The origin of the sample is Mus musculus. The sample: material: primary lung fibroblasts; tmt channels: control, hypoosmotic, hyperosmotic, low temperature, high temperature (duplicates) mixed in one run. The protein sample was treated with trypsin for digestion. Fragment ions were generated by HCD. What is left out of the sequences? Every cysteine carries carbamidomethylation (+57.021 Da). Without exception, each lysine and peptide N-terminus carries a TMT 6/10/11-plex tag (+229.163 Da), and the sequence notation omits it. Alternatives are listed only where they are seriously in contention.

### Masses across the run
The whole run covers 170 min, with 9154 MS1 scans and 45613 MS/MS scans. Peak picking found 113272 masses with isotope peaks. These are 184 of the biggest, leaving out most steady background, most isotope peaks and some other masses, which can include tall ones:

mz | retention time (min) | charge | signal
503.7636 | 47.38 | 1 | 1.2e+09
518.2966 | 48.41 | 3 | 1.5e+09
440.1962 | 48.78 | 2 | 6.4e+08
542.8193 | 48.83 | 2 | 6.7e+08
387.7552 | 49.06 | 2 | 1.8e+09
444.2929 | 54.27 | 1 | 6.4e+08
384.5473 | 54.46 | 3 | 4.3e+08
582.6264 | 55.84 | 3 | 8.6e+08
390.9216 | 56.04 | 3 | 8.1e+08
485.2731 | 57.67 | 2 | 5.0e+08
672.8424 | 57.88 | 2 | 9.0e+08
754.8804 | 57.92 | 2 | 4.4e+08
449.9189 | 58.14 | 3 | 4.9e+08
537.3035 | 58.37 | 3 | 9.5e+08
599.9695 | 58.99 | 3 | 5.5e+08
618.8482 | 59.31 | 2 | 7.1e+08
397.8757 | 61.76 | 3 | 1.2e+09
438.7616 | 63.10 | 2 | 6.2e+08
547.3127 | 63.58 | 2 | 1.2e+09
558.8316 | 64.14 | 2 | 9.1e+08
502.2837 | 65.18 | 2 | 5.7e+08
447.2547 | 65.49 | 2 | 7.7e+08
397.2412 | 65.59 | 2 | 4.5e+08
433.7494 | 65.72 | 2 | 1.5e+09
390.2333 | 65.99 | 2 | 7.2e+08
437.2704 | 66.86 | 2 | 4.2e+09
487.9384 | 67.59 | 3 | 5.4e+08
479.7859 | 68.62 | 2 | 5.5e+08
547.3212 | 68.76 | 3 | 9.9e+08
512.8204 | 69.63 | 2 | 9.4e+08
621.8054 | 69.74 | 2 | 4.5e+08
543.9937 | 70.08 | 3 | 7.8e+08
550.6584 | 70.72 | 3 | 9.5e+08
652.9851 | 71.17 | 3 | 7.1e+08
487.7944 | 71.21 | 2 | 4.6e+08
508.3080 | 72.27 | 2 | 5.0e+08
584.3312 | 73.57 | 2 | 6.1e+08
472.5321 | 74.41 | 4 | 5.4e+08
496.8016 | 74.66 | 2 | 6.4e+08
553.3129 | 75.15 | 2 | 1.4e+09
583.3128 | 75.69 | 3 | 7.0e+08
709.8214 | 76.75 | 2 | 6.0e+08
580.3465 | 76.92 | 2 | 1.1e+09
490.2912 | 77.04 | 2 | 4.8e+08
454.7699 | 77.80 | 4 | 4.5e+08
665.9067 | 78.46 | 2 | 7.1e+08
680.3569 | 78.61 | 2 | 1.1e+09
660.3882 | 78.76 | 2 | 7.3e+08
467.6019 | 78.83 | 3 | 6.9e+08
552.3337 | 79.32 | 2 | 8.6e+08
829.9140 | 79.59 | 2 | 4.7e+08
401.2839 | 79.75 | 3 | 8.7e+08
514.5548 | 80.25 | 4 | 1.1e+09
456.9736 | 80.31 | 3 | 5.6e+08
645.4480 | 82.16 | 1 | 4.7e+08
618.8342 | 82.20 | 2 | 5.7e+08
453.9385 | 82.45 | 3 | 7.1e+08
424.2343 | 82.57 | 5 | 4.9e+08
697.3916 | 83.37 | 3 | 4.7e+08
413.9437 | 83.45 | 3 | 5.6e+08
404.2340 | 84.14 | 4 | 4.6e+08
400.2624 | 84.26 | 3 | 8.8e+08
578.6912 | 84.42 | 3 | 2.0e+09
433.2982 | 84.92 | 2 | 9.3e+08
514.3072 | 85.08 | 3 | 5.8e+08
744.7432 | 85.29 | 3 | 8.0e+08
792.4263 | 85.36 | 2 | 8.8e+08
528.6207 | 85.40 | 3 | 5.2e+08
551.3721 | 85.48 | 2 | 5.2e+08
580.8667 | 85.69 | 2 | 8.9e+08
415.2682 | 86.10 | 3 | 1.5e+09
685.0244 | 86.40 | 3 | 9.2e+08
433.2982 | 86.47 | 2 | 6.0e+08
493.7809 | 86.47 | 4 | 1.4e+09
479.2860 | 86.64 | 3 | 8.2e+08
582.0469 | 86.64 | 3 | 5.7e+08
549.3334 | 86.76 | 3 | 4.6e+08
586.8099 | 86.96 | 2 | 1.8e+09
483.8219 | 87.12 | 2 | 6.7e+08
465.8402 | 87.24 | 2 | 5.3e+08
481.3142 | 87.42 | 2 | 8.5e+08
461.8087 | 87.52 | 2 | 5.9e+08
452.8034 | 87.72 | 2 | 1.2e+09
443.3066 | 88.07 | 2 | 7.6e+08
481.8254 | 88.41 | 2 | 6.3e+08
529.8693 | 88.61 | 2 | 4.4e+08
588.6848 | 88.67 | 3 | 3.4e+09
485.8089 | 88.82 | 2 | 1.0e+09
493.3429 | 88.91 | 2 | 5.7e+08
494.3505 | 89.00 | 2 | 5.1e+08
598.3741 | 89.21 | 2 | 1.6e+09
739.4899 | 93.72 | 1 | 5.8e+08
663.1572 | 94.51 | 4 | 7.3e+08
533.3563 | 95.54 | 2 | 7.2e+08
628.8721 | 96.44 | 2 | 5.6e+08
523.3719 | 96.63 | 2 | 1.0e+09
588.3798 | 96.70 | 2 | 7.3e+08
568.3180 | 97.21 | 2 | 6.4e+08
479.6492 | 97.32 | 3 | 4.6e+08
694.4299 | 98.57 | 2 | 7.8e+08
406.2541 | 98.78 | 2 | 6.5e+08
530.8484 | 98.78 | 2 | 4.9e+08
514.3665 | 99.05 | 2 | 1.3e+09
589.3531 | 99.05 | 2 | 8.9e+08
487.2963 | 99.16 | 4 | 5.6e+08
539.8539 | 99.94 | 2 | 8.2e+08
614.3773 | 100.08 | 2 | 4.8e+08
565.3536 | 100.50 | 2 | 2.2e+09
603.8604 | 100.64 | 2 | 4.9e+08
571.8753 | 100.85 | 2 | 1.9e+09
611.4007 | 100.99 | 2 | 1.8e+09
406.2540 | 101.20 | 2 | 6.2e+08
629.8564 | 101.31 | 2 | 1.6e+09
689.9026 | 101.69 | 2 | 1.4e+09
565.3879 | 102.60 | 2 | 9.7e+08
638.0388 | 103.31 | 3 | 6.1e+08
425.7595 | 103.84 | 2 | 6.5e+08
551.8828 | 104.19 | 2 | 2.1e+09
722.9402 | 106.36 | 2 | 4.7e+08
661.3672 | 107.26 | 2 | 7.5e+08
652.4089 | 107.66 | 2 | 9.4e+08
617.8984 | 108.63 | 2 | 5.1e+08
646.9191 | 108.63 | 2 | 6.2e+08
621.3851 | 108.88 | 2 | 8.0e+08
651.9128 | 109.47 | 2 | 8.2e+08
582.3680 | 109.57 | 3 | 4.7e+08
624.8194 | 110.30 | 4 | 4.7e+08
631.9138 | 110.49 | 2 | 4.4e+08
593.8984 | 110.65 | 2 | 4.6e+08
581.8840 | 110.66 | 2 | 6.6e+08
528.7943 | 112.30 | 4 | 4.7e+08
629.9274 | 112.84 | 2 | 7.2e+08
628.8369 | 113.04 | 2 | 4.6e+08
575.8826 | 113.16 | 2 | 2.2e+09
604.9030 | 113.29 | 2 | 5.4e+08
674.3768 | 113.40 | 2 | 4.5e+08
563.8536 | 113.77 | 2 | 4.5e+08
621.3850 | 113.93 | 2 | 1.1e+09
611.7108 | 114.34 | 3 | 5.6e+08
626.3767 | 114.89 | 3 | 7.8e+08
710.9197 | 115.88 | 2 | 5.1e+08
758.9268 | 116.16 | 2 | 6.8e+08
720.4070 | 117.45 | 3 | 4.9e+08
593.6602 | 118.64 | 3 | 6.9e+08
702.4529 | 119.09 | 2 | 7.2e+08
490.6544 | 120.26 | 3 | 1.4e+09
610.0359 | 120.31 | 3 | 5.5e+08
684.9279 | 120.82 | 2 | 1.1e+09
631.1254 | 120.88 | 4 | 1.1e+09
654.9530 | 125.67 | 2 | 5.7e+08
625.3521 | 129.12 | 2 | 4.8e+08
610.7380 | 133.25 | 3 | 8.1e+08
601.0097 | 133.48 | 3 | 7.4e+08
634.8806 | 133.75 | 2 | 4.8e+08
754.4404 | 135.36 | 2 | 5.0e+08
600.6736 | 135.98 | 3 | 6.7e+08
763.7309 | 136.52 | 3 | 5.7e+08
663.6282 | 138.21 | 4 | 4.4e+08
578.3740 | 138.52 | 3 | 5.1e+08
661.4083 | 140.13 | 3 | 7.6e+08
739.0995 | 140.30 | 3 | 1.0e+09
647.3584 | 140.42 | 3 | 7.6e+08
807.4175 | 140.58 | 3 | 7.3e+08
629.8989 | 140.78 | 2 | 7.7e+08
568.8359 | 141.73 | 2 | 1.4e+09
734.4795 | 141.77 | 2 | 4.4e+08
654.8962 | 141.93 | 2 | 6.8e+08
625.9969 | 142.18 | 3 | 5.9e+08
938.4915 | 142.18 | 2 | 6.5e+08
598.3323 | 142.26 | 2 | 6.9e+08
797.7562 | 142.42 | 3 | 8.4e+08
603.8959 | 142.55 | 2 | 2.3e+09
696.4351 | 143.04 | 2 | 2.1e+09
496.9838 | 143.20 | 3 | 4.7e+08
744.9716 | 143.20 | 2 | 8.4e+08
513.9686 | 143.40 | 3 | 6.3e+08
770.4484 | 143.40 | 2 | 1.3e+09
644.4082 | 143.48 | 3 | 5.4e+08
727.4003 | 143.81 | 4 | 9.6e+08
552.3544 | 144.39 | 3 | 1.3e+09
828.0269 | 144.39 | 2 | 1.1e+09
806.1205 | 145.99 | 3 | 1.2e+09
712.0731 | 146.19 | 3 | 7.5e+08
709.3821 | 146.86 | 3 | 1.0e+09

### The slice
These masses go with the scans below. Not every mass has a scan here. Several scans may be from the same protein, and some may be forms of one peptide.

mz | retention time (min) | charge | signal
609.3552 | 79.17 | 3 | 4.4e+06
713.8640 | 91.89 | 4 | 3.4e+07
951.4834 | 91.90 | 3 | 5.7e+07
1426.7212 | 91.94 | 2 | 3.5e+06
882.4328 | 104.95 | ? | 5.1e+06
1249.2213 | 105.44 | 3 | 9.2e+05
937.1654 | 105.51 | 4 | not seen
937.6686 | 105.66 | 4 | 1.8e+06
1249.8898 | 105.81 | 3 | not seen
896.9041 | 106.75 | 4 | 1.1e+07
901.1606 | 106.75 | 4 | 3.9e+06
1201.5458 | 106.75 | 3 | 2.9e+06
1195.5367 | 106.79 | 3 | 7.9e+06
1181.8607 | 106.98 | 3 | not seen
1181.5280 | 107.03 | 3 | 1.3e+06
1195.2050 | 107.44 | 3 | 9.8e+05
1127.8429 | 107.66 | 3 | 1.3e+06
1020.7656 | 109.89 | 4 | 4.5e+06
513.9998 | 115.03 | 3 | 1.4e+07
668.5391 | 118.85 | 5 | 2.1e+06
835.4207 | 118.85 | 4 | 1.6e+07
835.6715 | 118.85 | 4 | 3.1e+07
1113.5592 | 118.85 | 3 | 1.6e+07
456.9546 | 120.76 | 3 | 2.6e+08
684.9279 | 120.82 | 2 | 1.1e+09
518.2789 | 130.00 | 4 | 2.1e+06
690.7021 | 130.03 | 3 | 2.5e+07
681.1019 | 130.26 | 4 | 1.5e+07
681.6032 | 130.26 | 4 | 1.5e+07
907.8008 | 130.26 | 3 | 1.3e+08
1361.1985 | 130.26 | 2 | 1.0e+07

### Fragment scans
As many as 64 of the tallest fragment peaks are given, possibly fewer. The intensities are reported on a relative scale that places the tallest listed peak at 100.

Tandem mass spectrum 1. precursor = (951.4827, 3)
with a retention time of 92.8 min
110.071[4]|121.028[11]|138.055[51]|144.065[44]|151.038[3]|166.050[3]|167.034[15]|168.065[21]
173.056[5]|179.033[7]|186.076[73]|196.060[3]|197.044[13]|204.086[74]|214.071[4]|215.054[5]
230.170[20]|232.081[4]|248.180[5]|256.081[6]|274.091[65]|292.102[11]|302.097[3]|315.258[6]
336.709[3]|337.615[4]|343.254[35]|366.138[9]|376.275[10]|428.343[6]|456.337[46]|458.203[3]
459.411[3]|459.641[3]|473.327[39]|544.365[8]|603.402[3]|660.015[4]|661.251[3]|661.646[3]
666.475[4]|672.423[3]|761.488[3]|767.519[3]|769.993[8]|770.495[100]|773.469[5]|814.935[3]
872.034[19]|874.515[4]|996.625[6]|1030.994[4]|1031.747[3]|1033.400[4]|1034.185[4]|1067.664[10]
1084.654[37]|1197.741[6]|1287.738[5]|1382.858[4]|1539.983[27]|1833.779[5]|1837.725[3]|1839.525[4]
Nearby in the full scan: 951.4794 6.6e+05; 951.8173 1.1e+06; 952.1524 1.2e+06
Candidate: LIPLTTQAPK with O-linked sugar of composition HexNAc2Hex2NeuAc2 (+1312.455 Da) (unlocalised) (high, 90%)
Peak labels: 138.055 = oxonium HexNAc fragment, 144.065 = oxonium HexNAc fragment, 168.065 = oxonium HexNAc-2H2O, 186.076 = oxonium HexNAc-H2O, 204.086 = oxonium HexNAc, 230.170 = whole tag, 274.091 = oxonium NeuAc-H2O, 292.102 = oxonium NeuAc, 315.258 = a1, 343.254 = b1, 366.138 = oxonium HexHexNAc, 376.275 = y1, 428.343 = a2, 456.337 = b2, 473.327 = y2, 544.365 = y3, 666.475 = b4, 672.423 = y4, 767.519 = b5, 770.495 = Y0 2+, 773.469 = y5, 872.034 = Y1 2+, 874.515 = y6, 996.625 = b7, 1067.664 = b8, 1084.654 = y8, 1197.741 = y9, 1539.983 = Y0

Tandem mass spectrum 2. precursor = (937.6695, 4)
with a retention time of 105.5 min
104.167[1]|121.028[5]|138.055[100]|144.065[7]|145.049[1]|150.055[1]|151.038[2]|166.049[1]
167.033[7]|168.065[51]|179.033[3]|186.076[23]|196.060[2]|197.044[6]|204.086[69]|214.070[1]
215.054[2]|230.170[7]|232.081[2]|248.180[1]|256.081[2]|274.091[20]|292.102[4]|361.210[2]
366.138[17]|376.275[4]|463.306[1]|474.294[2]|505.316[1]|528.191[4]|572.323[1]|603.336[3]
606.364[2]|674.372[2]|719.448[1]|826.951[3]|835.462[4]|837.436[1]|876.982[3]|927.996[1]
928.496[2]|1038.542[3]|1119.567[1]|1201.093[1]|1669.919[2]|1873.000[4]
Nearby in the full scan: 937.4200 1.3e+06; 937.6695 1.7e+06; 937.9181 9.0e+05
Candidate: MLEAYN[Glycan:HexNAc4Hex6NeuAc1]LTEK isolated at M+2 (high, 90%)
Peak labels: 138.055 = oxonium HexNAc fragment, 144.065 = oxonium HexNAc fragment, 168.065 = oxonium HexNAc-2H2O, 186.076 = oxonium HexNAc-H2O, 204.086 = oxonium HexNAc, 230.170 = whole tag, 274.091 = oxonium NeuAc-H2O, 292.102 = oxonium NeuAc, 361.210 = b1, 366.138 = oxonium HexHexNAc, 376.275 = y1, 474.294 = b2, 505.316 = y2, 528.191 = oxonium Hex2HexNAc, 603.336 = b3, 606.364 = y3, 674.372 = b4, 719.448 = y4, 835.462 = Y0 2+, 837.436 = b5, 1038.542 = Y2 2+, 1119.567 = Y3 2+, 1669.919 = Y0, 1873.000 = Y1

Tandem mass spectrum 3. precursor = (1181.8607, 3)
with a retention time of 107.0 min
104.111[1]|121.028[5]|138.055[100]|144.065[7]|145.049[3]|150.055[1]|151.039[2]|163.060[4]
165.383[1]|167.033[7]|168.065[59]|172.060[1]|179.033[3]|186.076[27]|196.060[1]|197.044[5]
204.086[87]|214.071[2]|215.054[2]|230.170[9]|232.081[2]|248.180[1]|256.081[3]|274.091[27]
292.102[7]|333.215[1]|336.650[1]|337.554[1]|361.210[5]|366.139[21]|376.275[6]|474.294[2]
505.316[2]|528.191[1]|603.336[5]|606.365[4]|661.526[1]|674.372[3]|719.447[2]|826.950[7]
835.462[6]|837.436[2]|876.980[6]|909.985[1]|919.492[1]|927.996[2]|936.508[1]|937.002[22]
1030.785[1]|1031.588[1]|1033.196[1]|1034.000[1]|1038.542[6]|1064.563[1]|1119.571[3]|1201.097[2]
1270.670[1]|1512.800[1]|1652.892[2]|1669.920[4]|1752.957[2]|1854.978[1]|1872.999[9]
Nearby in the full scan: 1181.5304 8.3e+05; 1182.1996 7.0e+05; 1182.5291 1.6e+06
Candidate: MLEAYN[Glycan:HexNAc3Hex6NeuAc1]LTEK isolated at M+1 (high, 90%)
Peak labels: 138.055 = oxonium HexNAc fragment, 144.065 = oxonium HexNAc fragment, 168.065 = oxonium HexNAc-2H2O, 186.076 = oxonium HexNAc-H2O, 204.086 = oxonium HexNAc, 230.170 = whole tag, 274.091 = oxonium NeuAc-H2O, 292.102 = oxonium NeuAc, 333.215 = a1, 361.210 = b1, 366.139 = oxonium HexHexNAc, 376.275 = y1, 474.294 = b2, 505.316 = y2, 528.191 = oxonium Hex2HexNAc, 603.336 = b3, 606.365 = y3, 674.372 = b4, 719.447 = y4, 835.462 = Y0 2+, 837.436 = b5, 937.002 = Y1 2+, 1038.542 = Y2 2+, 1064.563 = b7, 1119.571 = Y3 2+, 1669.920 = Y0, 1872.999 = Y1

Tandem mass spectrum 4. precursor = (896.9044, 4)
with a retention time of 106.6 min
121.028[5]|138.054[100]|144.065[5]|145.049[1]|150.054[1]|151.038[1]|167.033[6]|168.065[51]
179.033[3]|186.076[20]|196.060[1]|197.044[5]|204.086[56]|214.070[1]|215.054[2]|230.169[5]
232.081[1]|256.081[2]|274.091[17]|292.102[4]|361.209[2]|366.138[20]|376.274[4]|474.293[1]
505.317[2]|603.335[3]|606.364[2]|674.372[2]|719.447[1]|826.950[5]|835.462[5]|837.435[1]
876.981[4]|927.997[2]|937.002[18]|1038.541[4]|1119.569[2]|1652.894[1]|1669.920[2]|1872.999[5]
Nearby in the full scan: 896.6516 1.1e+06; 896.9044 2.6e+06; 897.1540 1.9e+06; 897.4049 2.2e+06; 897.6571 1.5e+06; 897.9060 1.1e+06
Candidate: MLEAYN[Glycan:HexNAc4Hex5NeuAc1]LTEK isolated at M+1 (high, 90%)
Peak labels: 138.054 = oxonium HexNAc fragment, 144.065 = oxonium HexNAc fragment, 168.065 = oxonium HexNAc-2H2O, 186.076 = oxonium HexNAc-H2O, 204.086 = oxonium HexNAc, 230.169 = whole tag, 274.091 = oxonium NeuAc-H2O, 292.102 = oxonium NeuAc, 361.209 = b1, 366.138 = oxonium HexHexNAc, 376.274 = y1, 474.293 = b2, 505.317 = y2, 603.335 = b3, 606.364 = y3, 674.372 = b4, 719.447 = y4, 835.462 = Y0 2+, 837.435 = b5, 937.002 = Y1 2+, 1038.541 = Y2 2+, 1119.569 = Y3 2+, 1669.920 = Y0, 1872.999 = Y1

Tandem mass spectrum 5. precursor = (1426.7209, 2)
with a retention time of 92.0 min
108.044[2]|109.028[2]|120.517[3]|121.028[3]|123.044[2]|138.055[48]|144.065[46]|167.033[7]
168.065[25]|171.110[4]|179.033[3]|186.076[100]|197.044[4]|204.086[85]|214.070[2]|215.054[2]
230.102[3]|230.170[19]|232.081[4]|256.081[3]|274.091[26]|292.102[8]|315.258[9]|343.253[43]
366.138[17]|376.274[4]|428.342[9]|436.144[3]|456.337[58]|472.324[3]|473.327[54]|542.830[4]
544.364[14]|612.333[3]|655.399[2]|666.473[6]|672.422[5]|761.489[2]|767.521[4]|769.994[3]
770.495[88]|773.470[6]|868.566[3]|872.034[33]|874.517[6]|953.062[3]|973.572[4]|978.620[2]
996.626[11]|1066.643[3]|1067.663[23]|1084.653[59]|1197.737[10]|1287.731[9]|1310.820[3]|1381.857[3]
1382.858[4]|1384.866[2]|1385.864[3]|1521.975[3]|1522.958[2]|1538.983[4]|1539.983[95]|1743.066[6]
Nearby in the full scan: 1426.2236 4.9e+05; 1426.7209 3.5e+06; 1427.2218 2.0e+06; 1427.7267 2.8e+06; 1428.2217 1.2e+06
Candidate: LIPLTTQAPK with O-linked sugar of composition HexNAc2Hex2NeuAc2 (+1312.455 Da) (unlocalised) (high, 90%)
Peak labels: 138.055 = oxonium HexNAc fragment, 144.065 = oxonium HexNAc fragment, 168.065 = oxonium HexNAc-2H2O, 186.076 = oxonium HexNAc-H2O, 204.086 = oxonium HexNAc, 230.170 = whole tag, 274.091 = oxonium NeuAc-H2O, 292.102 = oxonium NeuAc, 315.258 = a1, 343.253 = b1, 366.138 = oxonium HexHexNAc, 376.274 = y1, 428.342 = a2, 456.337 = b2, 473.327 = y2, 542.830 = y8 2+, 544.364 = y3, 612.333 = int. PLTTQA, 655.399 = y4-NH3, 666.473 = b4, 672.422 = y4, 767.521 = b5, 770.495 = Y0 2+, 773.470 = y5, 868.566 = b6, 872.034 = Y1 2+, 874.517 = y6, 978.620 = b7-H2O, 996.626 = b7, 1066.643 = y8-H2O, 1067.663 = b8, 1084.653 = y8, 1197.737 = y9, 1539.983 = Y0, 1743.066 = Y1

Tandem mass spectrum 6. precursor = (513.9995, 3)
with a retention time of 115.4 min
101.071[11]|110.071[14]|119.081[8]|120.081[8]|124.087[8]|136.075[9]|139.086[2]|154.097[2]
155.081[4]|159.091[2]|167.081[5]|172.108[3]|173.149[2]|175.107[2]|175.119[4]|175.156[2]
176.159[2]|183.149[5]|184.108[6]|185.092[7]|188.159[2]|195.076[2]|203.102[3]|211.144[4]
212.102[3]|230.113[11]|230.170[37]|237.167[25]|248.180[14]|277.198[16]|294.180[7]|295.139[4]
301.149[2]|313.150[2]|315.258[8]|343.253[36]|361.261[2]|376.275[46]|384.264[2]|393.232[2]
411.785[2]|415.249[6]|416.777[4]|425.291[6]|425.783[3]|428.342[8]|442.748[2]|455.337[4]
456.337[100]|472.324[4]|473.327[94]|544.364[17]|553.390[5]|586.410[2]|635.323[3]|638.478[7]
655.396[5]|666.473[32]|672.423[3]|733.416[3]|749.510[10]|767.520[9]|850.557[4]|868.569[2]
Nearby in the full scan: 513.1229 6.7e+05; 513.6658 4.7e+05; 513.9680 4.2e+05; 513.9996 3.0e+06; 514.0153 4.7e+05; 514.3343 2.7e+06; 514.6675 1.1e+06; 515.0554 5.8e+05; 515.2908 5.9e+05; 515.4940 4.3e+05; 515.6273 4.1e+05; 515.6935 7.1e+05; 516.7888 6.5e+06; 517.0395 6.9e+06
Candidate: LIPLTTQAPK (very high, 99%)
Peak labels: 101.071 = Q immonium, 175.107 = int. TT-CO, 183.149 = int. IP-CO, 185.092 = int. TT-H2O, 203.102 = int. TT, 211.144 = int. IP, 212.102 = int. TQ-H2O, 230.113 = int. TQ, 230.170 = whole tag, 237.167 = y2 2+, 301.149 = int. TQA, 315.258 = a1, 343.253 = b1, 376.275 = y1, 428.342 = a2, 456.337 = b2, 473.327 = y2, 544.364 = y3, 553.390 = b3, 638.478 = a4, 655.396 = y4-NH3, 666.473 = b4, 672.423 = y4, 749.510 = b5-H2O, 767.520 = b5, 850.557 = b6-H2O, 868.569 = b6

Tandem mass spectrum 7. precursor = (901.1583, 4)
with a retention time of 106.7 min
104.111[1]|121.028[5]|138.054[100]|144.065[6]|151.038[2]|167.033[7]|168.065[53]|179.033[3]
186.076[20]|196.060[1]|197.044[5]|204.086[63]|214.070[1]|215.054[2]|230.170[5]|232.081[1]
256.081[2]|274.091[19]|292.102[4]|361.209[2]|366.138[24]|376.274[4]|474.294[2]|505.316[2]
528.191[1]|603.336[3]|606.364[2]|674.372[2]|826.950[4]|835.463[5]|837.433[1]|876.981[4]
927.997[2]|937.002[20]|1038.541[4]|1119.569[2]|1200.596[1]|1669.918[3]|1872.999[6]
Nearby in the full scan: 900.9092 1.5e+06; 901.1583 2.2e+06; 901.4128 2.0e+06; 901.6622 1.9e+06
Candidate: MLEAYNLTEK plus an N-glycan near 1931 Da; its composition is open, taking the precursor as the M+1 isotope peak (high, 90%)
Peak labels: 138.054 = oxonium HexNAc fragment, 144.065 = oxonium HexNAc fragment, 168.065 = oxonium HexNAc-2H2O, 186.076 = oxonium HexNAc-H2O, 204.086 = oxonium HexNAc, 230.170 = whole tag, 361.209 = b1, 366.138 = oxonium HexHexNAc, 376.274 = y1, 474.294 = b2, 505.316 = y2, 528.191 = oxonium Hex2HexNAc, 603.336 = b3, 606.364 = y3, 674.372 = b4, 835.463 = Y0 2+, 837.433 = b5, 937.002 = Y1 2+, 1038.541 = Y2 2+, 1119.569 = Y3 2+, 1200.596 = Y4 2+, 1669.918 = Y0, 1872.999 = Y1

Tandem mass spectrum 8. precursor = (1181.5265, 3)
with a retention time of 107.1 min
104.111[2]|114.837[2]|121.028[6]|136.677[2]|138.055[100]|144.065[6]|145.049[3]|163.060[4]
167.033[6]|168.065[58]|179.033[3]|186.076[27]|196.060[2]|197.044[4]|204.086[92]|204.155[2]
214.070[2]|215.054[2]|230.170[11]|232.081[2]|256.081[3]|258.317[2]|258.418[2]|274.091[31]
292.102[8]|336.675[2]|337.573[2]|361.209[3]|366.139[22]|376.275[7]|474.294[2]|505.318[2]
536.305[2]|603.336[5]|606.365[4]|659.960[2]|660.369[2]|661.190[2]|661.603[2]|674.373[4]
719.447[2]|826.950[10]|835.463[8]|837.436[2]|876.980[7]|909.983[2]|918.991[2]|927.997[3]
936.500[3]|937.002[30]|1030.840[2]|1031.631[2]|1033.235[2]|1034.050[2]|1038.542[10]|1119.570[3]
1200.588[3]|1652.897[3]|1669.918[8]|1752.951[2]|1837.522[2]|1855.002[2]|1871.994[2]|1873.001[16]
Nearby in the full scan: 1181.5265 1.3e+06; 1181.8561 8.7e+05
Candidate: MLEAYN[Glycan:HexNAc3Hex6NeuAc1]LTEK (high, 90%)
Peak labels: 138.055 = oxonium HexNAc fragment, 144.065 = oxonium HexNAc fragment, 168.065 = oxonium HexNAc-2H2O, 186.076 = oxonium HexNAc-H2O, 204.086 = oxonium HexNAc, 230.170 = whole tag, 274.091 = oxonium NeuAc-H2O, 292.102 = oxonium NeuAc, 361.209 = b1, 366.139 = oxonium HexHexNAc, 376.275 = y1, 474.294 = b2, 505.318 = y2, 603.336 = b3, 606.365 = y3, 674.373 = b4, 719.447 = y4, 835.463 = Y0 2+, 837.436 = b5, 937.002 = Y1 2+, 1038.542 = Y2 2+, 1119.570 = Y3 2+, 1200.588 = Y4 2+, 1669.918 = Y0, 1873.001 = Y1

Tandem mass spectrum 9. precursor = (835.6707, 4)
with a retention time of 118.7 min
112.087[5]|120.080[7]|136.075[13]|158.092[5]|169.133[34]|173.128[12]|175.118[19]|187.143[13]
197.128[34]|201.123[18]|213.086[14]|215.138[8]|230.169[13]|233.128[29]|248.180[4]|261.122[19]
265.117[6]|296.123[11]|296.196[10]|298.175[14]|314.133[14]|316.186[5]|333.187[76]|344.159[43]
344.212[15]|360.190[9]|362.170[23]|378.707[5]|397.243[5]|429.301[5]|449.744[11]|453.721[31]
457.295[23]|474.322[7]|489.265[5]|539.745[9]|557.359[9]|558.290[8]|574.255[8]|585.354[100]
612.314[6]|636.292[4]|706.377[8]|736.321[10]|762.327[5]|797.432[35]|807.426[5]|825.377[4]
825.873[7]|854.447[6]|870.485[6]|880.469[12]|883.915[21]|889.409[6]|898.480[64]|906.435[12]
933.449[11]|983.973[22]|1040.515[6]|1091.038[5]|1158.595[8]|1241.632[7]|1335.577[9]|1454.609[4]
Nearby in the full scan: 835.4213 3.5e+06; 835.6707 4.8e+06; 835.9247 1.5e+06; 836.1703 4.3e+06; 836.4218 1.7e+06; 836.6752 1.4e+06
Candidate: NLQPDTPYTITVVPVYTEGDGGRTSDTGR isolated at M+1 (very high, 99%)
Peak labels: 112.087 = R-NH3 immonium, 136.075 = Y immonium, 158.092 = y1-NH3, 169.133 = int. VP-CO, 173.128 = int. TV-CO, 175.118 = y1, 187.143 = int. TI-CO, 197.128 = int. VP, 201.123 = int. TV, 213.086 = int. PD, 215.138 = int. TI, 230.169 = whole tag, 233.128 = int. PY-CO, 261.122 = int. PY, 265.117 = int. YT, 296.123 = int. PDT-H2O, 296.196 = int. VVP, 298.175 = int. TIT-H2O, 314.133 = int. PDT, 316.186 = int. TIT, 333.187 = y3, 344.159 = int. TPY-H2O, 344.212 = b1, 360.190 = int. PVY, 362.170 = int. TPY, 397.243 = int. TVVP, 429.301 = a2, 453.721 = y9 2+, 457.295 = b2, 539.745 = y11 2+, 557.359 = a3, 585.354 = b3, 636.292 = y6, 736.321 = y14 2+, 797.432 = b5, 825.377 = y16-H2O 2+, 825.873 = y16-NH3 2+, 870.485 = a6, 880.469 = b6-H2O, 883.915 = y17 2+, 889.409 = y9-NH3, 898.480 = b6, 906.435 = y9, 933.449 = y18 2+, 983.973 = y19 2+, 1040.515 = y20 2+, 1091.038 = y21 2+, 1158.595 = b8, 1241.632 = b9-H2O, 1454.609 = y14-NH3

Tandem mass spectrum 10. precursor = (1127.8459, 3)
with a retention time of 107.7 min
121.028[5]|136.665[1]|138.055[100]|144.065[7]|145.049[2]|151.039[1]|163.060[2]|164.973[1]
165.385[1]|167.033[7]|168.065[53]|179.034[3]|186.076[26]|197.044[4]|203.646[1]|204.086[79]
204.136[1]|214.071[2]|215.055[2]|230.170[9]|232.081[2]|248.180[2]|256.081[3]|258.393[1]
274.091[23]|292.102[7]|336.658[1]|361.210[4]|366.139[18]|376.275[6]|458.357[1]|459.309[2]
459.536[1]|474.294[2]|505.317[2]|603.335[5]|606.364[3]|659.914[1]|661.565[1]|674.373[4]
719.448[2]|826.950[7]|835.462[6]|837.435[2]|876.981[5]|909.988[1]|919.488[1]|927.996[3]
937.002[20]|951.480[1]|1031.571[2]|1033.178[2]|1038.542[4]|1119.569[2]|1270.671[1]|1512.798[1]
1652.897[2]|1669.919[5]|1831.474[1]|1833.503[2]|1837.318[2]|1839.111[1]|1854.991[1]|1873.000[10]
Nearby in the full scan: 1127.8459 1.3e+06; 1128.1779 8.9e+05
Candidate: MLEAYN[Glycan:HexNAc3Hex5NeuAc1]LTEK isolated at M+1 (high, 90%)
Peak labels: 138.055 = oxonium HexNAc fragment, 144.065 = oxonium HexNAc fragment, 168.065 = oxonium HexNAc-2H2O, 186.076 = oxonium HexNAc-H2O, 204.086 = oxonium HexNAc, 230.170 = whole tag, 274.091 = oxonium NeuAc-H2O, 292.102 = oxonium NeuAc, 361.210 = b1, 366.139 = oxonium HexHexNAc, 376.275 = y1, 474.294 = b2, 505.317 = y2, 603.335 = b3, 606.364 = y3, 674.373 = b4, 719.448 = y4, 835.462 = Y0 2+, 837.435 = b5, 937.002 = Y1 2+, 951.480 = b6, 1038.542 = Y2 2+, 1119.569 = Y3 2+, 1669.919 = Y0, 1873.000 = Y1

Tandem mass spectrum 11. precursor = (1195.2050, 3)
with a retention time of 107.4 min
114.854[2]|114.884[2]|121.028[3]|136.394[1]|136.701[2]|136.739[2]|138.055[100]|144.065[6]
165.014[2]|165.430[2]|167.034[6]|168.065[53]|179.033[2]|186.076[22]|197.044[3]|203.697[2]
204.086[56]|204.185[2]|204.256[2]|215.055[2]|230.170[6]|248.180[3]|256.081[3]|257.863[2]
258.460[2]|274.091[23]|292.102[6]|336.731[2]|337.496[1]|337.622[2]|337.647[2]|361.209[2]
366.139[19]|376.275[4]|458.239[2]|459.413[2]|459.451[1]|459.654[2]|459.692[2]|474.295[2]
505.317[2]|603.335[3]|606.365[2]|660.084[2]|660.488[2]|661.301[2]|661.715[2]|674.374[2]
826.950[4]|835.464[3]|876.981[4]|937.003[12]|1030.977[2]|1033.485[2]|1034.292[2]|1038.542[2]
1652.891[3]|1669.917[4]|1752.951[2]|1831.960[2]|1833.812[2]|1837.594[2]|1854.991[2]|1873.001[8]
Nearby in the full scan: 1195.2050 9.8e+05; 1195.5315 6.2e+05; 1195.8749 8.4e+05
Candidate: MLEAYN[Glycan:HexNAc4Hex5NeuAc1]LTEK (high, 90%)
Peak labels: 138.055 = oxonium HexNAc fragment, 144.065 = oxonium HexNAc fragment, 168.065 = oxonium HexNAc-2H2O, 186.076 = oxonium HexNAc-H2O, 204.086 = oxonium HexNAc, 230.170 = whole tag, 274.091 = oxonium NeuAc-H2O, 292.102 = oxonium NeuAc, 361.209 = b1, 366.139 = oxonium HexHexNAc, 376.275 = y1, 474.295 = b2, 505.317 = y2, 603.335 = b3, 606.365 = y3, 674.374 = b4, 835.464 = Y0 2+, 937.003 = Y1 2+, 1038.542 = Y2 2+, 1669.917 = Y0, 1873.001 = Y1

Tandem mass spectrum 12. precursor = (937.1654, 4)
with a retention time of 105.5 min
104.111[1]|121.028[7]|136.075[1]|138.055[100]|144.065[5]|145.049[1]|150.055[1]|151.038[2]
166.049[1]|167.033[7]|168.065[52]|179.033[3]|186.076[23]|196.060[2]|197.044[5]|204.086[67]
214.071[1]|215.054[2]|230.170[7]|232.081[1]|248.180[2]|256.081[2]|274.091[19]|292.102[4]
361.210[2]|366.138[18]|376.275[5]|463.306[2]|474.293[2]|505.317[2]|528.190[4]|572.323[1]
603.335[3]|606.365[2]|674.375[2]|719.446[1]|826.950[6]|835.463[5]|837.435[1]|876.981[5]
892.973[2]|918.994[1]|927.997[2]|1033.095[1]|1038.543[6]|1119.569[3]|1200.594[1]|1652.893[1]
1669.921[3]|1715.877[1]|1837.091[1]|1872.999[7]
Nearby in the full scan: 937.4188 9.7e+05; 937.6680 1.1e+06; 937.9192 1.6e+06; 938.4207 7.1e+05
Candidate: MLEAYN[Glycan:HexNAc4Hex6NeuAc1]LTEK (high, 90%)
Peak labels: 136.075 = Y immonium, 138.055 = oxonium HexNAc fragment, 144.065 = oxonium HexNAc fragment, 168.065 = oxonium HexNAc-2H2O, 186.076 = oxonium HexNAc-H2O, 204.086 = oxonium HexNAc, 230.170 = whole tag, 274.091 = oxonium NeuAc-H2O, 292.102 = oxonium NeuAc, 361.210 = b1, 366.138 = oxonium HexHexNAc, 376.275 = y1, 474.293 = b2, 505.317 = y2, 528.190 = oxonium Hex2HexNAc, 603.335 = b3, 606.365 = y3, 674.375 = b4, 719.446 = y4, 835.463 = Y0 2+, 837.435 = b5, 1038.543 = Y2 2+, 1119.569 = Y3 2+, 1200.594 = Y4 2+, 1669.921 = Y0, 1872.999 = Y1

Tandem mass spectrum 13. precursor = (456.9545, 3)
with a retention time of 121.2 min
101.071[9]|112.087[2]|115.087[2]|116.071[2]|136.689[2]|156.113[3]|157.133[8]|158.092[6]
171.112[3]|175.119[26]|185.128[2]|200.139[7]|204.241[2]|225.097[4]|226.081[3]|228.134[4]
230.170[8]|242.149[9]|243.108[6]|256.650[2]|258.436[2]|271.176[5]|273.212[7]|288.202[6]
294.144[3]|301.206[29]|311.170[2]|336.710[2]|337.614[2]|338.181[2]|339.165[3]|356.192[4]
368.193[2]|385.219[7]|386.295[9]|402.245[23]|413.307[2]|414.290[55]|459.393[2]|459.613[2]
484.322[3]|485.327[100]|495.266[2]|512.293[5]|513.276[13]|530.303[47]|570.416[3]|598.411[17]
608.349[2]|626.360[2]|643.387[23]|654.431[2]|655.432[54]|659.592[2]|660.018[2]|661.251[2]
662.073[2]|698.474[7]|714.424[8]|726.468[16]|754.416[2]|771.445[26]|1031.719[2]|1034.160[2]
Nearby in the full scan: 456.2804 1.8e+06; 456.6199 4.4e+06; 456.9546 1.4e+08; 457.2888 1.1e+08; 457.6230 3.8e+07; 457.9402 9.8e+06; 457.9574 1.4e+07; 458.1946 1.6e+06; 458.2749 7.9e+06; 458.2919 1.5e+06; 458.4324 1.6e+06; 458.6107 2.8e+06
Candidate: ALALGALQNIR (very high, 99%)
Peak labels: 101.071 = Q immonium, 112.087 = R-NH3 immonium, 157.133 = int. LA-CO, 158.092 = y1-NH3, 171.112 = int. LG, 175.119 = y1, 185.128 = int. LA, 200.139 = int. NI-CO, 228.134 = int. NI, 230.170 = whole tag, 242.149 = int. LQ, 243.108 = int. QN, 271.176 = y2-NH3, 273.212 = a1, 288.202 = y2, 301.206 = b1, 356.192 = int. LQN, 385.219 = y3-NH3, 386.295 = a2, 402.245 = y3, 414.290 = b2, 485.327 = b3, 512.293 = y4-H2O, 513.276 = y4-NH3, 530.303 = y4, 570.416 = a4, 598.411 = b4, 626.360 = y5-NH3, 643.387 = y5, 655.432 = b5, 698.474 = a6, 714.424 = y6, 726.468 = b6, 754.416 = y7-NH3, 771.445 = y7

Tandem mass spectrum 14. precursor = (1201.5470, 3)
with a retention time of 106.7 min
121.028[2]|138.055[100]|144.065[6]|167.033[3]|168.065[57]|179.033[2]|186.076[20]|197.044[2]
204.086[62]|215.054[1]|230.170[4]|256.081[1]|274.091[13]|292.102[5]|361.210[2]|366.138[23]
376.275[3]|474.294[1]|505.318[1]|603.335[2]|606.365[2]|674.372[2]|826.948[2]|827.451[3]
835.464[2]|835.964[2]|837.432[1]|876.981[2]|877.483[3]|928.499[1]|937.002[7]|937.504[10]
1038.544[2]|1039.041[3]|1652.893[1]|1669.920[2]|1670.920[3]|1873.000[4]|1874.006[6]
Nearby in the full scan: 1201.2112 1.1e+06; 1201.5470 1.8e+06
Candidate: MLEAYNLTEK, glycosylated (about 1931 Da of glycan, composition uncertain), taking the precursor as the M+2 isotope peak (high, 90%)
Peak labels: 138.055 = oxonium HexNAc fragment, 144.065 = oxonium HexNAc fragment, 168.065 = oxonium HexNAc-2H2O, 186.076 = oxonium HexNAc-H2O, 204.086 = oxonium HexNAc, 230.170 = whole tag, 361.210 = b1, 366.138 = oxonium HexHexNAc, 376.275 = y1, 474.294 = b2, 505.318 = y2, 603.335 = b3, 606.365 = y3, 674.372 = b4, 835.464 = Y0 2+, 835.964 = Y0 2+ isotope, 837.432 = b5, 937.002 = Y1 2+, 937.504 = Y1 2+ isotope, 1038.544 = Y2 2+, 1039.041 = Y2 2+ isotope, 1669.920 = Y0, 1670.920 = Y0 isotope, 1873.000 = Y1, 1874.006 = Y1 isotope

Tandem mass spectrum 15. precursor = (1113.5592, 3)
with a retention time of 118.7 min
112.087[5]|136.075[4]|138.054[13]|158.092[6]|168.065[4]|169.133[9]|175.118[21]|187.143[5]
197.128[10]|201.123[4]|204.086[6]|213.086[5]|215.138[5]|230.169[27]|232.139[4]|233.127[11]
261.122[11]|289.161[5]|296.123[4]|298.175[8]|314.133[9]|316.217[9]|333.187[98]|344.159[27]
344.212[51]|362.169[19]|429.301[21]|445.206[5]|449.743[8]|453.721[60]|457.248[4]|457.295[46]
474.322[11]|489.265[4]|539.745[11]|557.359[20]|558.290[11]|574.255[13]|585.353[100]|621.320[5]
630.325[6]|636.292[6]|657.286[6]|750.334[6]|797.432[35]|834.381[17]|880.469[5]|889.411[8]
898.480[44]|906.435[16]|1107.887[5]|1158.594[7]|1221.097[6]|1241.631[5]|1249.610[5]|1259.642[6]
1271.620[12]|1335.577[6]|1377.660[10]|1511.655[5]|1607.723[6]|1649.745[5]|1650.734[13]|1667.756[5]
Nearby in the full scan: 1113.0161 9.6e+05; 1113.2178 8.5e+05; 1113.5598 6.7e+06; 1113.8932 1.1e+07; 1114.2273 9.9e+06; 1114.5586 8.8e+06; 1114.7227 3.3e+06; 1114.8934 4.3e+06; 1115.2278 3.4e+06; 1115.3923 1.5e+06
Candidate: NLQPDTPYTITVVPVYTEGDGGRTSDTGR (very high, 99%)
Peak labels: 112.087 = R-NH3 immonium, 136.075 = Y immonium, 158.092 = y1-NH3, 169.133 = int. VP-CO, 175.118 = y1, 187.143 = int. TI-CO, 197.128 = int. VP, 201.123 = int. TV, 213.086 = int. PD, 215.138 = int. TI, 230.169 = whole tag, 232.139 = y2, 233.127 = int. PY-CO, 261.122 = int. PY, 296.123 = int. PDT-H2O, 314.133 = int. PDT, 316.217 = a1, 333.187 = y3, 344.159 = int. TPY-H2O, 344.212 = b1, 362.169 = int. TPY, 429.301 = a2, 445.206 = y9-NH3 2+, 453.721 = y9 2+, 457.295 = b2, 539.745 = y11 2+, 557.359 = a3, 585.353 = b3, 636.292 = y6, 797.432 = b5, 834.381 = y16 2+, 880.469 = b6-H2O, 889.411 = y9-NH3, 898.480 = b6, 906.435 = y9, 1107.887 = precursor-NH3 3+, 1158.594 = b8, 1221.097 = y23 2+, 1241.631 = b9-H2O, 1259.642 = b9, 1271.620 = y24 2+, 1377.660 = y26 2+, 1649.745 = y16-H2O, 1650.734 = y16-NH3, 1667.756 = y16

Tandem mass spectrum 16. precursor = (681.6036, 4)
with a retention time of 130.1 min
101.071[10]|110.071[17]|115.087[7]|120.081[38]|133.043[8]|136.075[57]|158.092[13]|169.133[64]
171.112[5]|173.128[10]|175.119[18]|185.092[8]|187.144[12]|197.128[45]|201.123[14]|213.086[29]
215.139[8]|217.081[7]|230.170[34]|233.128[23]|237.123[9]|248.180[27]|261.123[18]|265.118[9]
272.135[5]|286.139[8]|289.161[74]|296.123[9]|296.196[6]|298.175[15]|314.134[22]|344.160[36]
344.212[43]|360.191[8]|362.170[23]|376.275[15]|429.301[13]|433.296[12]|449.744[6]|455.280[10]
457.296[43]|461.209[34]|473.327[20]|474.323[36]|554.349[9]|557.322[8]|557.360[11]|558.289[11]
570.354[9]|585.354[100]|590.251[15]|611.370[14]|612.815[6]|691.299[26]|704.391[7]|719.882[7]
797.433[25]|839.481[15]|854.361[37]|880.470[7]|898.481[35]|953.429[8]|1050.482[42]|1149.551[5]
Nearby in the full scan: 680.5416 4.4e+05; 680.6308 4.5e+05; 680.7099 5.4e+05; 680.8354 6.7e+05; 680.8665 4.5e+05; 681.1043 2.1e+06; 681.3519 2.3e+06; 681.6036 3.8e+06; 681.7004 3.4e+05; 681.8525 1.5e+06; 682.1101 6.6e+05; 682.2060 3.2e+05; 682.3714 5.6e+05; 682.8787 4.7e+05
Candidate: NLQPDTPYTITVVPVYTEGDGGR isolated at M+2 (very high, 99%)
Peak labels: 101.071 = Q immonium, 136.075 = Y immonium, 158.092 = y1-NH3, 169.133 = int. VP-CO, 173.128 = int. TV-CO, 175.119 = y1, 185.092 = int. PD-CO, 187.144 = int. TI-CO, 197.128 = int. VP, 201.123 = int. TV, 213.086 = int. PD, 215.139 = int. TI, 217.081 = int. DT, 230.170 = whole tag, 233.128 = int. PY-CO, 237.123 = int. YT-CO, 261.123 = int. PY, 265.118 = int. YT, 272.135 = y3-NH3, 289.161 = y3, 296.123 = int. PDT-H2O, 296.196 = int. VVP, 314.134 = int. PDT, 344.160 = int. TPY-H2O, 344.212 = b1, 360.191 = int. PVY, 362.170 = int. TPY, 429.301 = a2, 457.296 = b2, 461.209 = y5, 557.360 = a3, 585.354 = b3, 590.251 = y6, 691.299 = y7, 797.433 = b5, 854.361 = y8, 880.470 = b6-H2O, 898.481 = b6, 953.429 = y9, 1050.482 = y10, 1149.551 = y11

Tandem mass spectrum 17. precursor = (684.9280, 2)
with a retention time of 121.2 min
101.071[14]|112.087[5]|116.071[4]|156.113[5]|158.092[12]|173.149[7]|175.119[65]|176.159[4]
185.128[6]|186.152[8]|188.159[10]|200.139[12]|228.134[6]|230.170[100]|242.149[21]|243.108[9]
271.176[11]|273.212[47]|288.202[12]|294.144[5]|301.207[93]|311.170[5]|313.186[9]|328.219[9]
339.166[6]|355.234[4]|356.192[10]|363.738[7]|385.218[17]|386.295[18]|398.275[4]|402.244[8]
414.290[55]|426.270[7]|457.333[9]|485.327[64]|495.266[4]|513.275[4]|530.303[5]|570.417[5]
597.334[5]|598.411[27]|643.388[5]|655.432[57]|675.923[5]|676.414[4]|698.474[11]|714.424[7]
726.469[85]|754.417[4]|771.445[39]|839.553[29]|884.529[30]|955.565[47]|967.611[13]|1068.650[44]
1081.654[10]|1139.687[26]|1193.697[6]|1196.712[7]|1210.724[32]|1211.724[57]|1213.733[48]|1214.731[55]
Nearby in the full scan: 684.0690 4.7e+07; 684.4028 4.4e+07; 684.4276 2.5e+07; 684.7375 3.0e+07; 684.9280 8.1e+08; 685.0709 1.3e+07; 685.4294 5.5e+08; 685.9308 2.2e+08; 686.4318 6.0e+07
Same neutral mass as scan 13, in a different charge state and at about the same time. The peaks in common include scan 13's b6, y1, y2, y3, y4, y5, y6 and y7.
Candidate: ALALGALQNIR (very high, 99%)
Peak labels: 101.071 = Q immonium, 112.087 = R-NH3 immonium, 158.092 = y1-NH3, 175.119 = y1, 185.128 = int. LA, 200.139 = int. NI-CO, 228.134 = int. NI, 230.170 = whole tag, 242.149 = int. LQ, 243.108 = int. QN, 271.176 = y2-NH3, 273.212 = a1, 288.202 = y2, 301.207 = b1, 313.186 = int. ALQ, 355.234 = int. LALG, 356.192 = int. LQN, 385.218 = y3-NH3, 386.295 = a2, 402.244 = y3, 414.290 = b2, 457.333 = a3, 485.327 = b3, 513.275 = y4-NH3, 530.303 = y4, 570.417 = a4, 598.411 = b4, 643.388 = y5, 655.432 = b5, 675.923 = precursor-H2O 2+, 676.414 = precursor-NH3 2+, 698.474 = a6, 714.424 = y6, 726.469 = b6, 754.417 = y7-NH3, 771.445 = y7, 839.553 = b7, 884.529 = y8, 955.565 = y9, 967.611 = b8, 1068.650 = y10, 1081.654 = b9

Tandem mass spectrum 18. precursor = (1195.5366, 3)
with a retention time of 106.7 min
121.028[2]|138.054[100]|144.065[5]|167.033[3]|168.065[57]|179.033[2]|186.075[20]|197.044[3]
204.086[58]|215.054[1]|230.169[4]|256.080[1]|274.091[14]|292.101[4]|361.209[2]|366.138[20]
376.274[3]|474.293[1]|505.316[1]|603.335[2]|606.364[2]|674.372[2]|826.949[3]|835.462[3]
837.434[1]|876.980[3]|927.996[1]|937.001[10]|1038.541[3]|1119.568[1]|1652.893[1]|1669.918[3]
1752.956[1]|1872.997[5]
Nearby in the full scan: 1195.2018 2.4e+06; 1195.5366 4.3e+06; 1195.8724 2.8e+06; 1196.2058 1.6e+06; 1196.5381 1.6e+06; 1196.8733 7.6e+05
Candidate: MLEAYN[Glycan:HexNAc4Hex5NeuAc1]LTEK isolated at M+1 (high, 90%)
Peak labels: 138.054 = oxonium HexNAc fragment, 144.065 = oxonium HexNAc fragment, 168.065 = oxonium HexNAc-2H2O, 186.075 = oxonium HexNAc-H2O, 204.086 = oxonium HexNAc, 230.169 = whole tag, 274.091 = oxonium NeuAc-H2O, 292.101 = oxonium NeuAc, 361.209 = b1, 366.138 = oxonium HexHexNAc, 376.274 = y1, 474.293 = b2, 505.316 = y2, 603.335 = b3, 606.364 = y3, 674.372 = b4, 835.462 = Y0 2+, 837.434 = b5, 937.001 = Y1 2+, 1038.541 = Y2 2+, 1119.568 = Y3 2+, 1669.918 = Y0, 1872.997 = Y1

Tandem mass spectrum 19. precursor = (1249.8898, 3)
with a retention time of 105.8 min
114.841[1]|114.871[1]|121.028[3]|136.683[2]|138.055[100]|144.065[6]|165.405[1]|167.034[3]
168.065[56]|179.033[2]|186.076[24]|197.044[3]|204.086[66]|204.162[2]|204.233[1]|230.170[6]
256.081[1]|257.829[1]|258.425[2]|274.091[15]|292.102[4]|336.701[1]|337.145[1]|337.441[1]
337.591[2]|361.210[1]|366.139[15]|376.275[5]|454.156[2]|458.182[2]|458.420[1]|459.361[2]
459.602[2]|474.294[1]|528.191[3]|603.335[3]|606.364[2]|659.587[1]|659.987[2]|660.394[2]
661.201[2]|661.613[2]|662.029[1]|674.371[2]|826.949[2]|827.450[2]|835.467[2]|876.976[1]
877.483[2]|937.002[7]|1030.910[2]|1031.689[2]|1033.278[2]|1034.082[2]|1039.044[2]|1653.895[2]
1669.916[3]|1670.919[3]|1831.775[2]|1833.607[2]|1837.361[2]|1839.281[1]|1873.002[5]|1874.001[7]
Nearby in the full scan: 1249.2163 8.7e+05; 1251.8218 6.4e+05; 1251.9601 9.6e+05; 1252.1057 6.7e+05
Candidate: MLEAYN[Glycan:HexNAc4Hex6NeuAc1]LTEK isolated at M+2 (high, 90%)
Peak labels: 138.055 = oxonium HexNAc fragment, 144.065 = oxonium HexNAc fragment, 168.065 = oxonium HexNAc-2H2O, 186.076 = oxonium HexNAc-H2O, 204.086 = oxonium HexNAc, 230.170 = whole tag, 274.091 = oxonium NeuAc-H2O, 292.102 = oxonium NeuAc, 361.210 = b1, 366.139 = oxonium HexHexNAc, 376.275 = y1, 474.294 = b2, 528.191 = oxonium Hex2HexNAc, 603.335 = b3, 606.364 = y3, 674.371 = b4, 835.467 = Y0 2+, 937.002 = Y1 2+, 1669.916 = Y0, 1670.919 = Y0 isotope, 1873.002 = Y1, 1874.001 = Y1 isotope

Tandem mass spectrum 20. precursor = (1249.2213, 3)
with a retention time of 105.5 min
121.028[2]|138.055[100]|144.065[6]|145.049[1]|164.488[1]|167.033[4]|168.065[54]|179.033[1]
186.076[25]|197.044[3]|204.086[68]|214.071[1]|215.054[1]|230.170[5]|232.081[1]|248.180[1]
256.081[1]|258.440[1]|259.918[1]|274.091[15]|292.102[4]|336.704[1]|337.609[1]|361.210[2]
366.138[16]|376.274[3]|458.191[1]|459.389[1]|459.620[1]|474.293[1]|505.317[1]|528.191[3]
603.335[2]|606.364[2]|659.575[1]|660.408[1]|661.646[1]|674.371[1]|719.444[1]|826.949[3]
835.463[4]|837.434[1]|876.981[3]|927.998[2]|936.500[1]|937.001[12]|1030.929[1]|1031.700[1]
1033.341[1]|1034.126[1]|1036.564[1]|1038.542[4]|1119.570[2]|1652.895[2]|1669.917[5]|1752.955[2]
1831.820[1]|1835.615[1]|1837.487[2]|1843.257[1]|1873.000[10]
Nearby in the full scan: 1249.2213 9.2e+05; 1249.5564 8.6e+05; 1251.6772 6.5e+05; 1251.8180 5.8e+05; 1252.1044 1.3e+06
Candidate: MLEAYN[Glycan:HexNAc4Hex6NeuAc1]LTEK (high, 90%)
Peak labels: 138.055 = oxonium HexNAc fragment, 144.065 = oxonium HexNAc fragment, 168.065 = oxonium HexNAc-2H2O, 186.076 = oxonium HexNAc-H2O, 204.086 = oxonium HexNAc, 230.170 = whole tag, 274.091 = oxonium NeuAc-H2O, 292.102 = oxonium NeuAc, 361.210 = b1, 366.138 = oxonium HexHexNAc, 376.274 = y1, 474.293 = b2, 505.317 = y2, 528.191 = oxonium Hex2HexNAc, 603.335 = b3, 606.364 = y3, 674.371 = b4, 719.444 = y4, 835.463 = Y0 2+, 837.434 = b5, 937.001 = Y1 2+, 1038.542 = Y2 2+, 1119.570 = Y3 2+, 1669.917 = Y0, 1873.000 = Y1

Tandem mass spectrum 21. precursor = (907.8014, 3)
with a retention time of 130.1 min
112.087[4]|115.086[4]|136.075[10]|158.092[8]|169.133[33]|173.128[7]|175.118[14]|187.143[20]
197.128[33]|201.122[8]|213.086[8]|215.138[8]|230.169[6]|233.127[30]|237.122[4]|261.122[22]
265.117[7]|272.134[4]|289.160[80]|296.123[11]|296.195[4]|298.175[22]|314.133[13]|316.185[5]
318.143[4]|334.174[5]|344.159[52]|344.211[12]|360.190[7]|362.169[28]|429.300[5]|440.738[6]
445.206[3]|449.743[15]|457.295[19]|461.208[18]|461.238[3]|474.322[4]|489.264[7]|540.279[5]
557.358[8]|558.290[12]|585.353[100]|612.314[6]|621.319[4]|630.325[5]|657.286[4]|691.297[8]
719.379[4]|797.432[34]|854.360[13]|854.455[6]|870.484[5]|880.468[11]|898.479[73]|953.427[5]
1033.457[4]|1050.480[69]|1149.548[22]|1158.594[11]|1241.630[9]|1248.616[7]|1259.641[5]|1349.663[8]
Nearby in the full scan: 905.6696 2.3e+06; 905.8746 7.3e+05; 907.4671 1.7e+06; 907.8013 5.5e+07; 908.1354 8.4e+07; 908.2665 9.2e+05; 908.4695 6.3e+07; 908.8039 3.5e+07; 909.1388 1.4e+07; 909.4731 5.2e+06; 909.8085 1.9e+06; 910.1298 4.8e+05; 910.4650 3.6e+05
Against scan 15, the neutral mass is about 617.27 Da lighter. Recurring here: that scan's b1, b2, b3, b5, b6, b8, b9 and y1. Moved by the same mass: that scan's y9 to 289.160 (y3 here), y16 to 1050.480 (y10 here).
Candidate: NLQPDTPYTITVVPVYTEGDGGR (very high, 99%)
Peak labels: 112.087 = R-NH3 immonium, 136.075 = Y immonium, 158.092 = y1-NH3, 169.133 = int. VP-CO, 173.128 = int. TV-CO, 175.118 = y1, 187.143 = int. TI-CO, 197.128 = int. VP, 201.122 = int. TV, 213.086 = int. PD, 215.138 = int. TI, 230.169 = whole tag, 233.127 = int. PY-CO, 237.122 = int. YT-CO, 261.122 = int. PY, 265.117 = int. YT, 272.134 = y3-NH3, 289.160 = y3, 296.123 = int. PDT-H2O, 296.195 = int. VVP, 298.175 = int. TIT-H2O, 314.133 = int. PDT, 316.185 = int. TIT, 344.159 = int. TPY-H2O, 344.211 = b1, 360.190 = int. PVY, 362.169 = int. TPY, 429.300 = a2, 457.295 = b2, 461.208 = y5, 461.238 = int. PVYT, 557.358 = a3, 585.353 = b3, 691.297 = y7, 797.432 = b5, 854.360 = y8, 870.484 = a6, 880.468 = b6-H2O, 898.479 = b6, 953.427 = y9, 1033.457 = y10-NH3, 1050.480 = y10, 1149.548 = y11, 1158.594 = b8, 1241.630 = b9-H2O, 1248.616 = y12, 1259.641 = b9, 1349.663 = y13

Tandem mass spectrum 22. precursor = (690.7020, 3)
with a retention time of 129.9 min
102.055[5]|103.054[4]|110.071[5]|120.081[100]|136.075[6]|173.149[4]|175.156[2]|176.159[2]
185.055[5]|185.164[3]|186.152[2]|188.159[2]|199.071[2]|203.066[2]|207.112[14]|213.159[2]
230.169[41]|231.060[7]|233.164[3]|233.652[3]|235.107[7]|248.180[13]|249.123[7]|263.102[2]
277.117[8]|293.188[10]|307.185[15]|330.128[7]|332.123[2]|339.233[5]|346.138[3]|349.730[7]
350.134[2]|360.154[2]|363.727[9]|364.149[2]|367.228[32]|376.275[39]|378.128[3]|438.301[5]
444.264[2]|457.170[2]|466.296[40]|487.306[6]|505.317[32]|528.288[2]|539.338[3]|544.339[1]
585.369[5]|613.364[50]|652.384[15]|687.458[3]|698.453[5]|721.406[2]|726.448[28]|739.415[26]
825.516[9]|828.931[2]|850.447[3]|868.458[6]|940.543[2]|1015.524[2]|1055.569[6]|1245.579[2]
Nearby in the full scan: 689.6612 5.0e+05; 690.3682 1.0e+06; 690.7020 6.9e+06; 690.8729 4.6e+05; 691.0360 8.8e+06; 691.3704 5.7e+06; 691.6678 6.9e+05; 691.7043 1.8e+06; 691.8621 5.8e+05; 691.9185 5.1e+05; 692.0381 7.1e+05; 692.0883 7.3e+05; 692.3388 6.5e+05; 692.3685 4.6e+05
Candidate: HVFIVDDFESFEK (very high, 99%)
Peak labels: 102.055 = E immonium, 110.071 = H immonium, 120.081 = F immonium, 185.164 = int. IV-CO, 203.066 = int. DD-CO, 207.112 = int. SF-CO, 213.159 = int. IV, 230.169 = whole tag, 231.060 = int. DD, 233.652 = b2 2+, 235.107 = int. SF, 249.123 = int. FE-CO, 263.102 = int. DF, 277.117 = int. FE, 307.185 = b3 2+, 330.128 = int. VDD, 339.233 = a1, 346.138 = int. FES-H2O, 363.727 = b4 2+, 364.149 = int. FES, 367.228 = b1, 376.275 = y1, 378.128 = int. DDF, 438.301 = a2, 466.296 = b2, 487.306 = y2-H2O, 505.317 = y2, 528.288 = b7 2+, 585.369 = a3, 613.364 = b3, 652.384 = y3, 698.453 = a4, 721.406 = y4-H2O, 726.448 = b4, 739.415 = y4, 825.516 = b5, 850.447 = y5-H2O, 868.458 = y5, 940.543 = b6, 1015.524 = y6, 1055.569 = b7, 1245.579 = y8

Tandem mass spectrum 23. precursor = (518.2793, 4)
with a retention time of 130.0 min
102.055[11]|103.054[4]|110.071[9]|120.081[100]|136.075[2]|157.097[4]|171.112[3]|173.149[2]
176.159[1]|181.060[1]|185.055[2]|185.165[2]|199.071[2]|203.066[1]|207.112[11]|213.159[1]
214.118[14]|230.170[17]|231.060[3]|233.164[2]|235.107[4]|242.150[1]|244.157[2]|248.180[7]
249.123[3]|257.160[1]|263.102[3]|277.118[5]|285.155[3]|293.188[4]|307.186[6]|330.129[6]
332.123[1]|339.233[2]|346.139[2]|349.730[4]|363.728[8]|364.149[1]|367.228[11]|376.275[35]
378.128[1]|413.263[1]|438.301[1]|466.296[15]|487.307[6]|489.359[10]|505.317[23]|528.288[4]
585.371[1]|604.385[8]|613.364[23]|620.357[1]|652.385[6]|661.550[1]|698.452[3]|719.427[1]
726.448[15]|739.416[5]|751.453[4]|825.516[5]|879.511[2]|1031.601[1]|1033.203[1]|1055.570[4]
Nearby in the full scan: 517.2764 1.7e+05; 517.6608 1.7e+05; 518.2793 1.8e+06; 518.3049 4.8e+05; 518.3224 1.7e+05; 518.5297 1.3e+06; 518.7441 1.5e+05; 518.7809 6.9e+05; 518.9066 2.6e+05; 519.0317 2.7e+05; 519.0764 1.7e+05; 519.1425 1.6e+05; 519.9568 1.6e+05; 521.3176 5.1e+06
Same neutral mass as scan 22, at another charge and at about the same time. Recurring here: that scan's b4 2+, b5, b7, b7 2+, y1, y2, y3 and y4.
Candidate: HVFIVDDFESFEK (very high, 99%)
Peak labels: 102.055 = E immonium, 110.071 = H immonium, 120.081 = F immonium, 185.165 = int. IV-CO, 203.066 = int. DD-CO, 207.112 = int. SF-CO, 213.159 = int. IV, 230.170 = whole tag, 231.060 = int. DD, 235.107 = int. SF, 244.157 = y2-H2O 2+, 249.123 = int. FE-CO, 263.102 = int. DF, 277.118 = int. FE, 307.186 = b3 2+, 330.129 = int. VDD, 339.233 = a1, 346.139 = int. FES-H2O, 363.728 = b4 2+, 364.149 = int. FES, 367.228 = b1, 376.275 = y1, 378.128 = int. DDF, 413.263 = b5 2+, 438.301 = a2, 466.296 = b2, 487.307 = y2-H2O, 505.317 = y2, 528.288 = b7 2+, 585.371 = a3, 613.364 = b3, 652.385 = y3, 698.452 = a4, 726.448 = b4, 739.416 = y4, 825.516 = b5, 1055.570 = b7

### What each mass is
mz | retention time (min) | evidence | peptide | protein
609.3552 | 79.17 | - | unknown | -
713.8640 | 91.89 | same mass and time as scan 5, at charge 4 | LIPLTTQAPK + O-linked sugar of composition HexNAc2Hex2NeuAc2 (+1312.455 Da) (site open) | Col12a1
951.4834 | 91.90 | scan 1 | LIPLTTQAPK with O-linked sugar of composition HexNAc2Hex2NeuAc2 (+1312.455 Da); the site is not settled | Col12a1
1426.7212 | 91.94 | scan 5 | LIPLTTQAPK + O-linked sugar of composition HexNAc2Hex2NeuAc2 (+1312.455 Da) (site open) | Col12a1
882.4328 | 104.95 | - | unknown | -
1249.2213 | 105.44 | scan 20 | MLEAYN[Glycan:HexNAc4Hex6NeuAc1]LTEK | Col12a1
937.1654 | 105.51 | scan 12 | MLEAYN[Glycan:HexNAc4Hex6NeuAc1]LTEK | Col12a1
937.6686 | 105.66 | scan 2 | MLEAYN[Glycan:HexNAc4Hex6NeuAc1]LTEK isolated at M+2 | Col12a1
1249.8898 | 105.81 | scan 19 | MLEAYN[Glycan:HexNAc4Hex6NeuAc1]LTEK isolated at M+2 | Col12a1
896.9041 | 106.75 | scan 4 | MLEAYN[Glycan:HexNAc4Hex5NeuAc1]LTEK isolated at M+1 | Col12a1
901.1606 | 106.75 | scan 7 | MLEAYNLTEK carrying about 1931 Da of N-glycan of unsettled composition, taking the precursor as the M+1 isotope peak | Col12a1
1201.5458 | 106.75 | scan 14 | MLEAYNLTEK, glycosylated (about 1931 Da of glycan, composition uncertain), taking the precursor as the M+2 isotope peak | Col12a1
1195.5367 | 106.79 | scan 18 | MLEAYN[Glycan:HexNAc4Hex5NeuAc1]LTEK isolated at M+1 | Col12a1
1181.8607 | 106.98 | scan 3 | MLEAYN[Glycan:HexNAc3Hex6NeuAc1]LTEK isolated at M+1 | Col12a1
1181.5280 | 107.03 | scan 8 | MLEAYN[Glycan:HexNAc3Hex6NeuAc1]LTEK | Col12a1
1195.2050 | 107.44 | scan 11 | MLEAYN[Glycan:HexNAc4Hex5NeuAc1]LTEK | Col12a1
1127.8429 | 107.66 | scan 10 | MLEAYN[Glycan:HexNAc3Hex5NeuAc1]LTEK isolated at M+1 | Col12a1
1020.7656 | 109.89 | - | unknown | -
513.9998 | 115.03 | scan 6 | LIPLTTQAPK | Col12a1
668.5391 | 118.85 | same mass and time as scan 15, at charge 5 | NLQPDTPYTITVVPVYTEGDGGRTSDTGR | Col12a1
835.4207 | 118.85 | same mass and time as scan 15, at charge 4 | NLQPDTPYTITVVPVYTEGDGGRTSDTGR | Col12a1
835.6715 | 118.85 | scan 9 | NLQPDTPYTITVVPVYTEGDGGRTSDTGR isolated at M+1 | Col12a1
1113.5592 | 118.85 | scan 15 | NLQPDTPYTITVVPVYTEGDGGRTSDTGR | Col12a1
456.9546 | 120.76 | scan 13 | ALALGALQNIR | Col12a1
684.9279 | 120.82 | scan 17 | ALALGALQNIR | Col12a1
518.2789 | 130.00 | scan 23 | HVFIVDDFESFEK | Col12a1
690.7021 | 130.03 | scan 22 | HVFIVDDFESFEK | Col12a1
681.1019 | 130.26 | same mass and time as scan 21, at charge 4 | NLQPDTPYTITVVPVYTEGDGGR | Col12a1
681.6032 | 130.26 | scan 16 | NLQPDTPYTITVVPVYTEGDGGR isolated at M+2 | Col12a1
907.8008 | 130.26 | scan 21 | NLQPDTPYTITVVPVYTEGDGGR | Col12a1
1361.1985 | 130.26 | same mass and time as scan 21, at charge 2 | NLQPDTPYTITVVPVYTEGDGGR | Col12a1

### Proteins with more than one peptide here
- Scans 1, 2, 3, 4, 5, 6, 7, 8, 9, 10, 11, 12, 13, 14, 15, 16, 17, 18, 19, 20, 21, 22 and 23: 6 peptides of Collagen alpha-1(XII) chain (Col12a1, Q60847). These scans cover residues 1746-1755, 1904-1932, 2387-2397, 2481-2493 and 2525-2534 of its 3120 residues.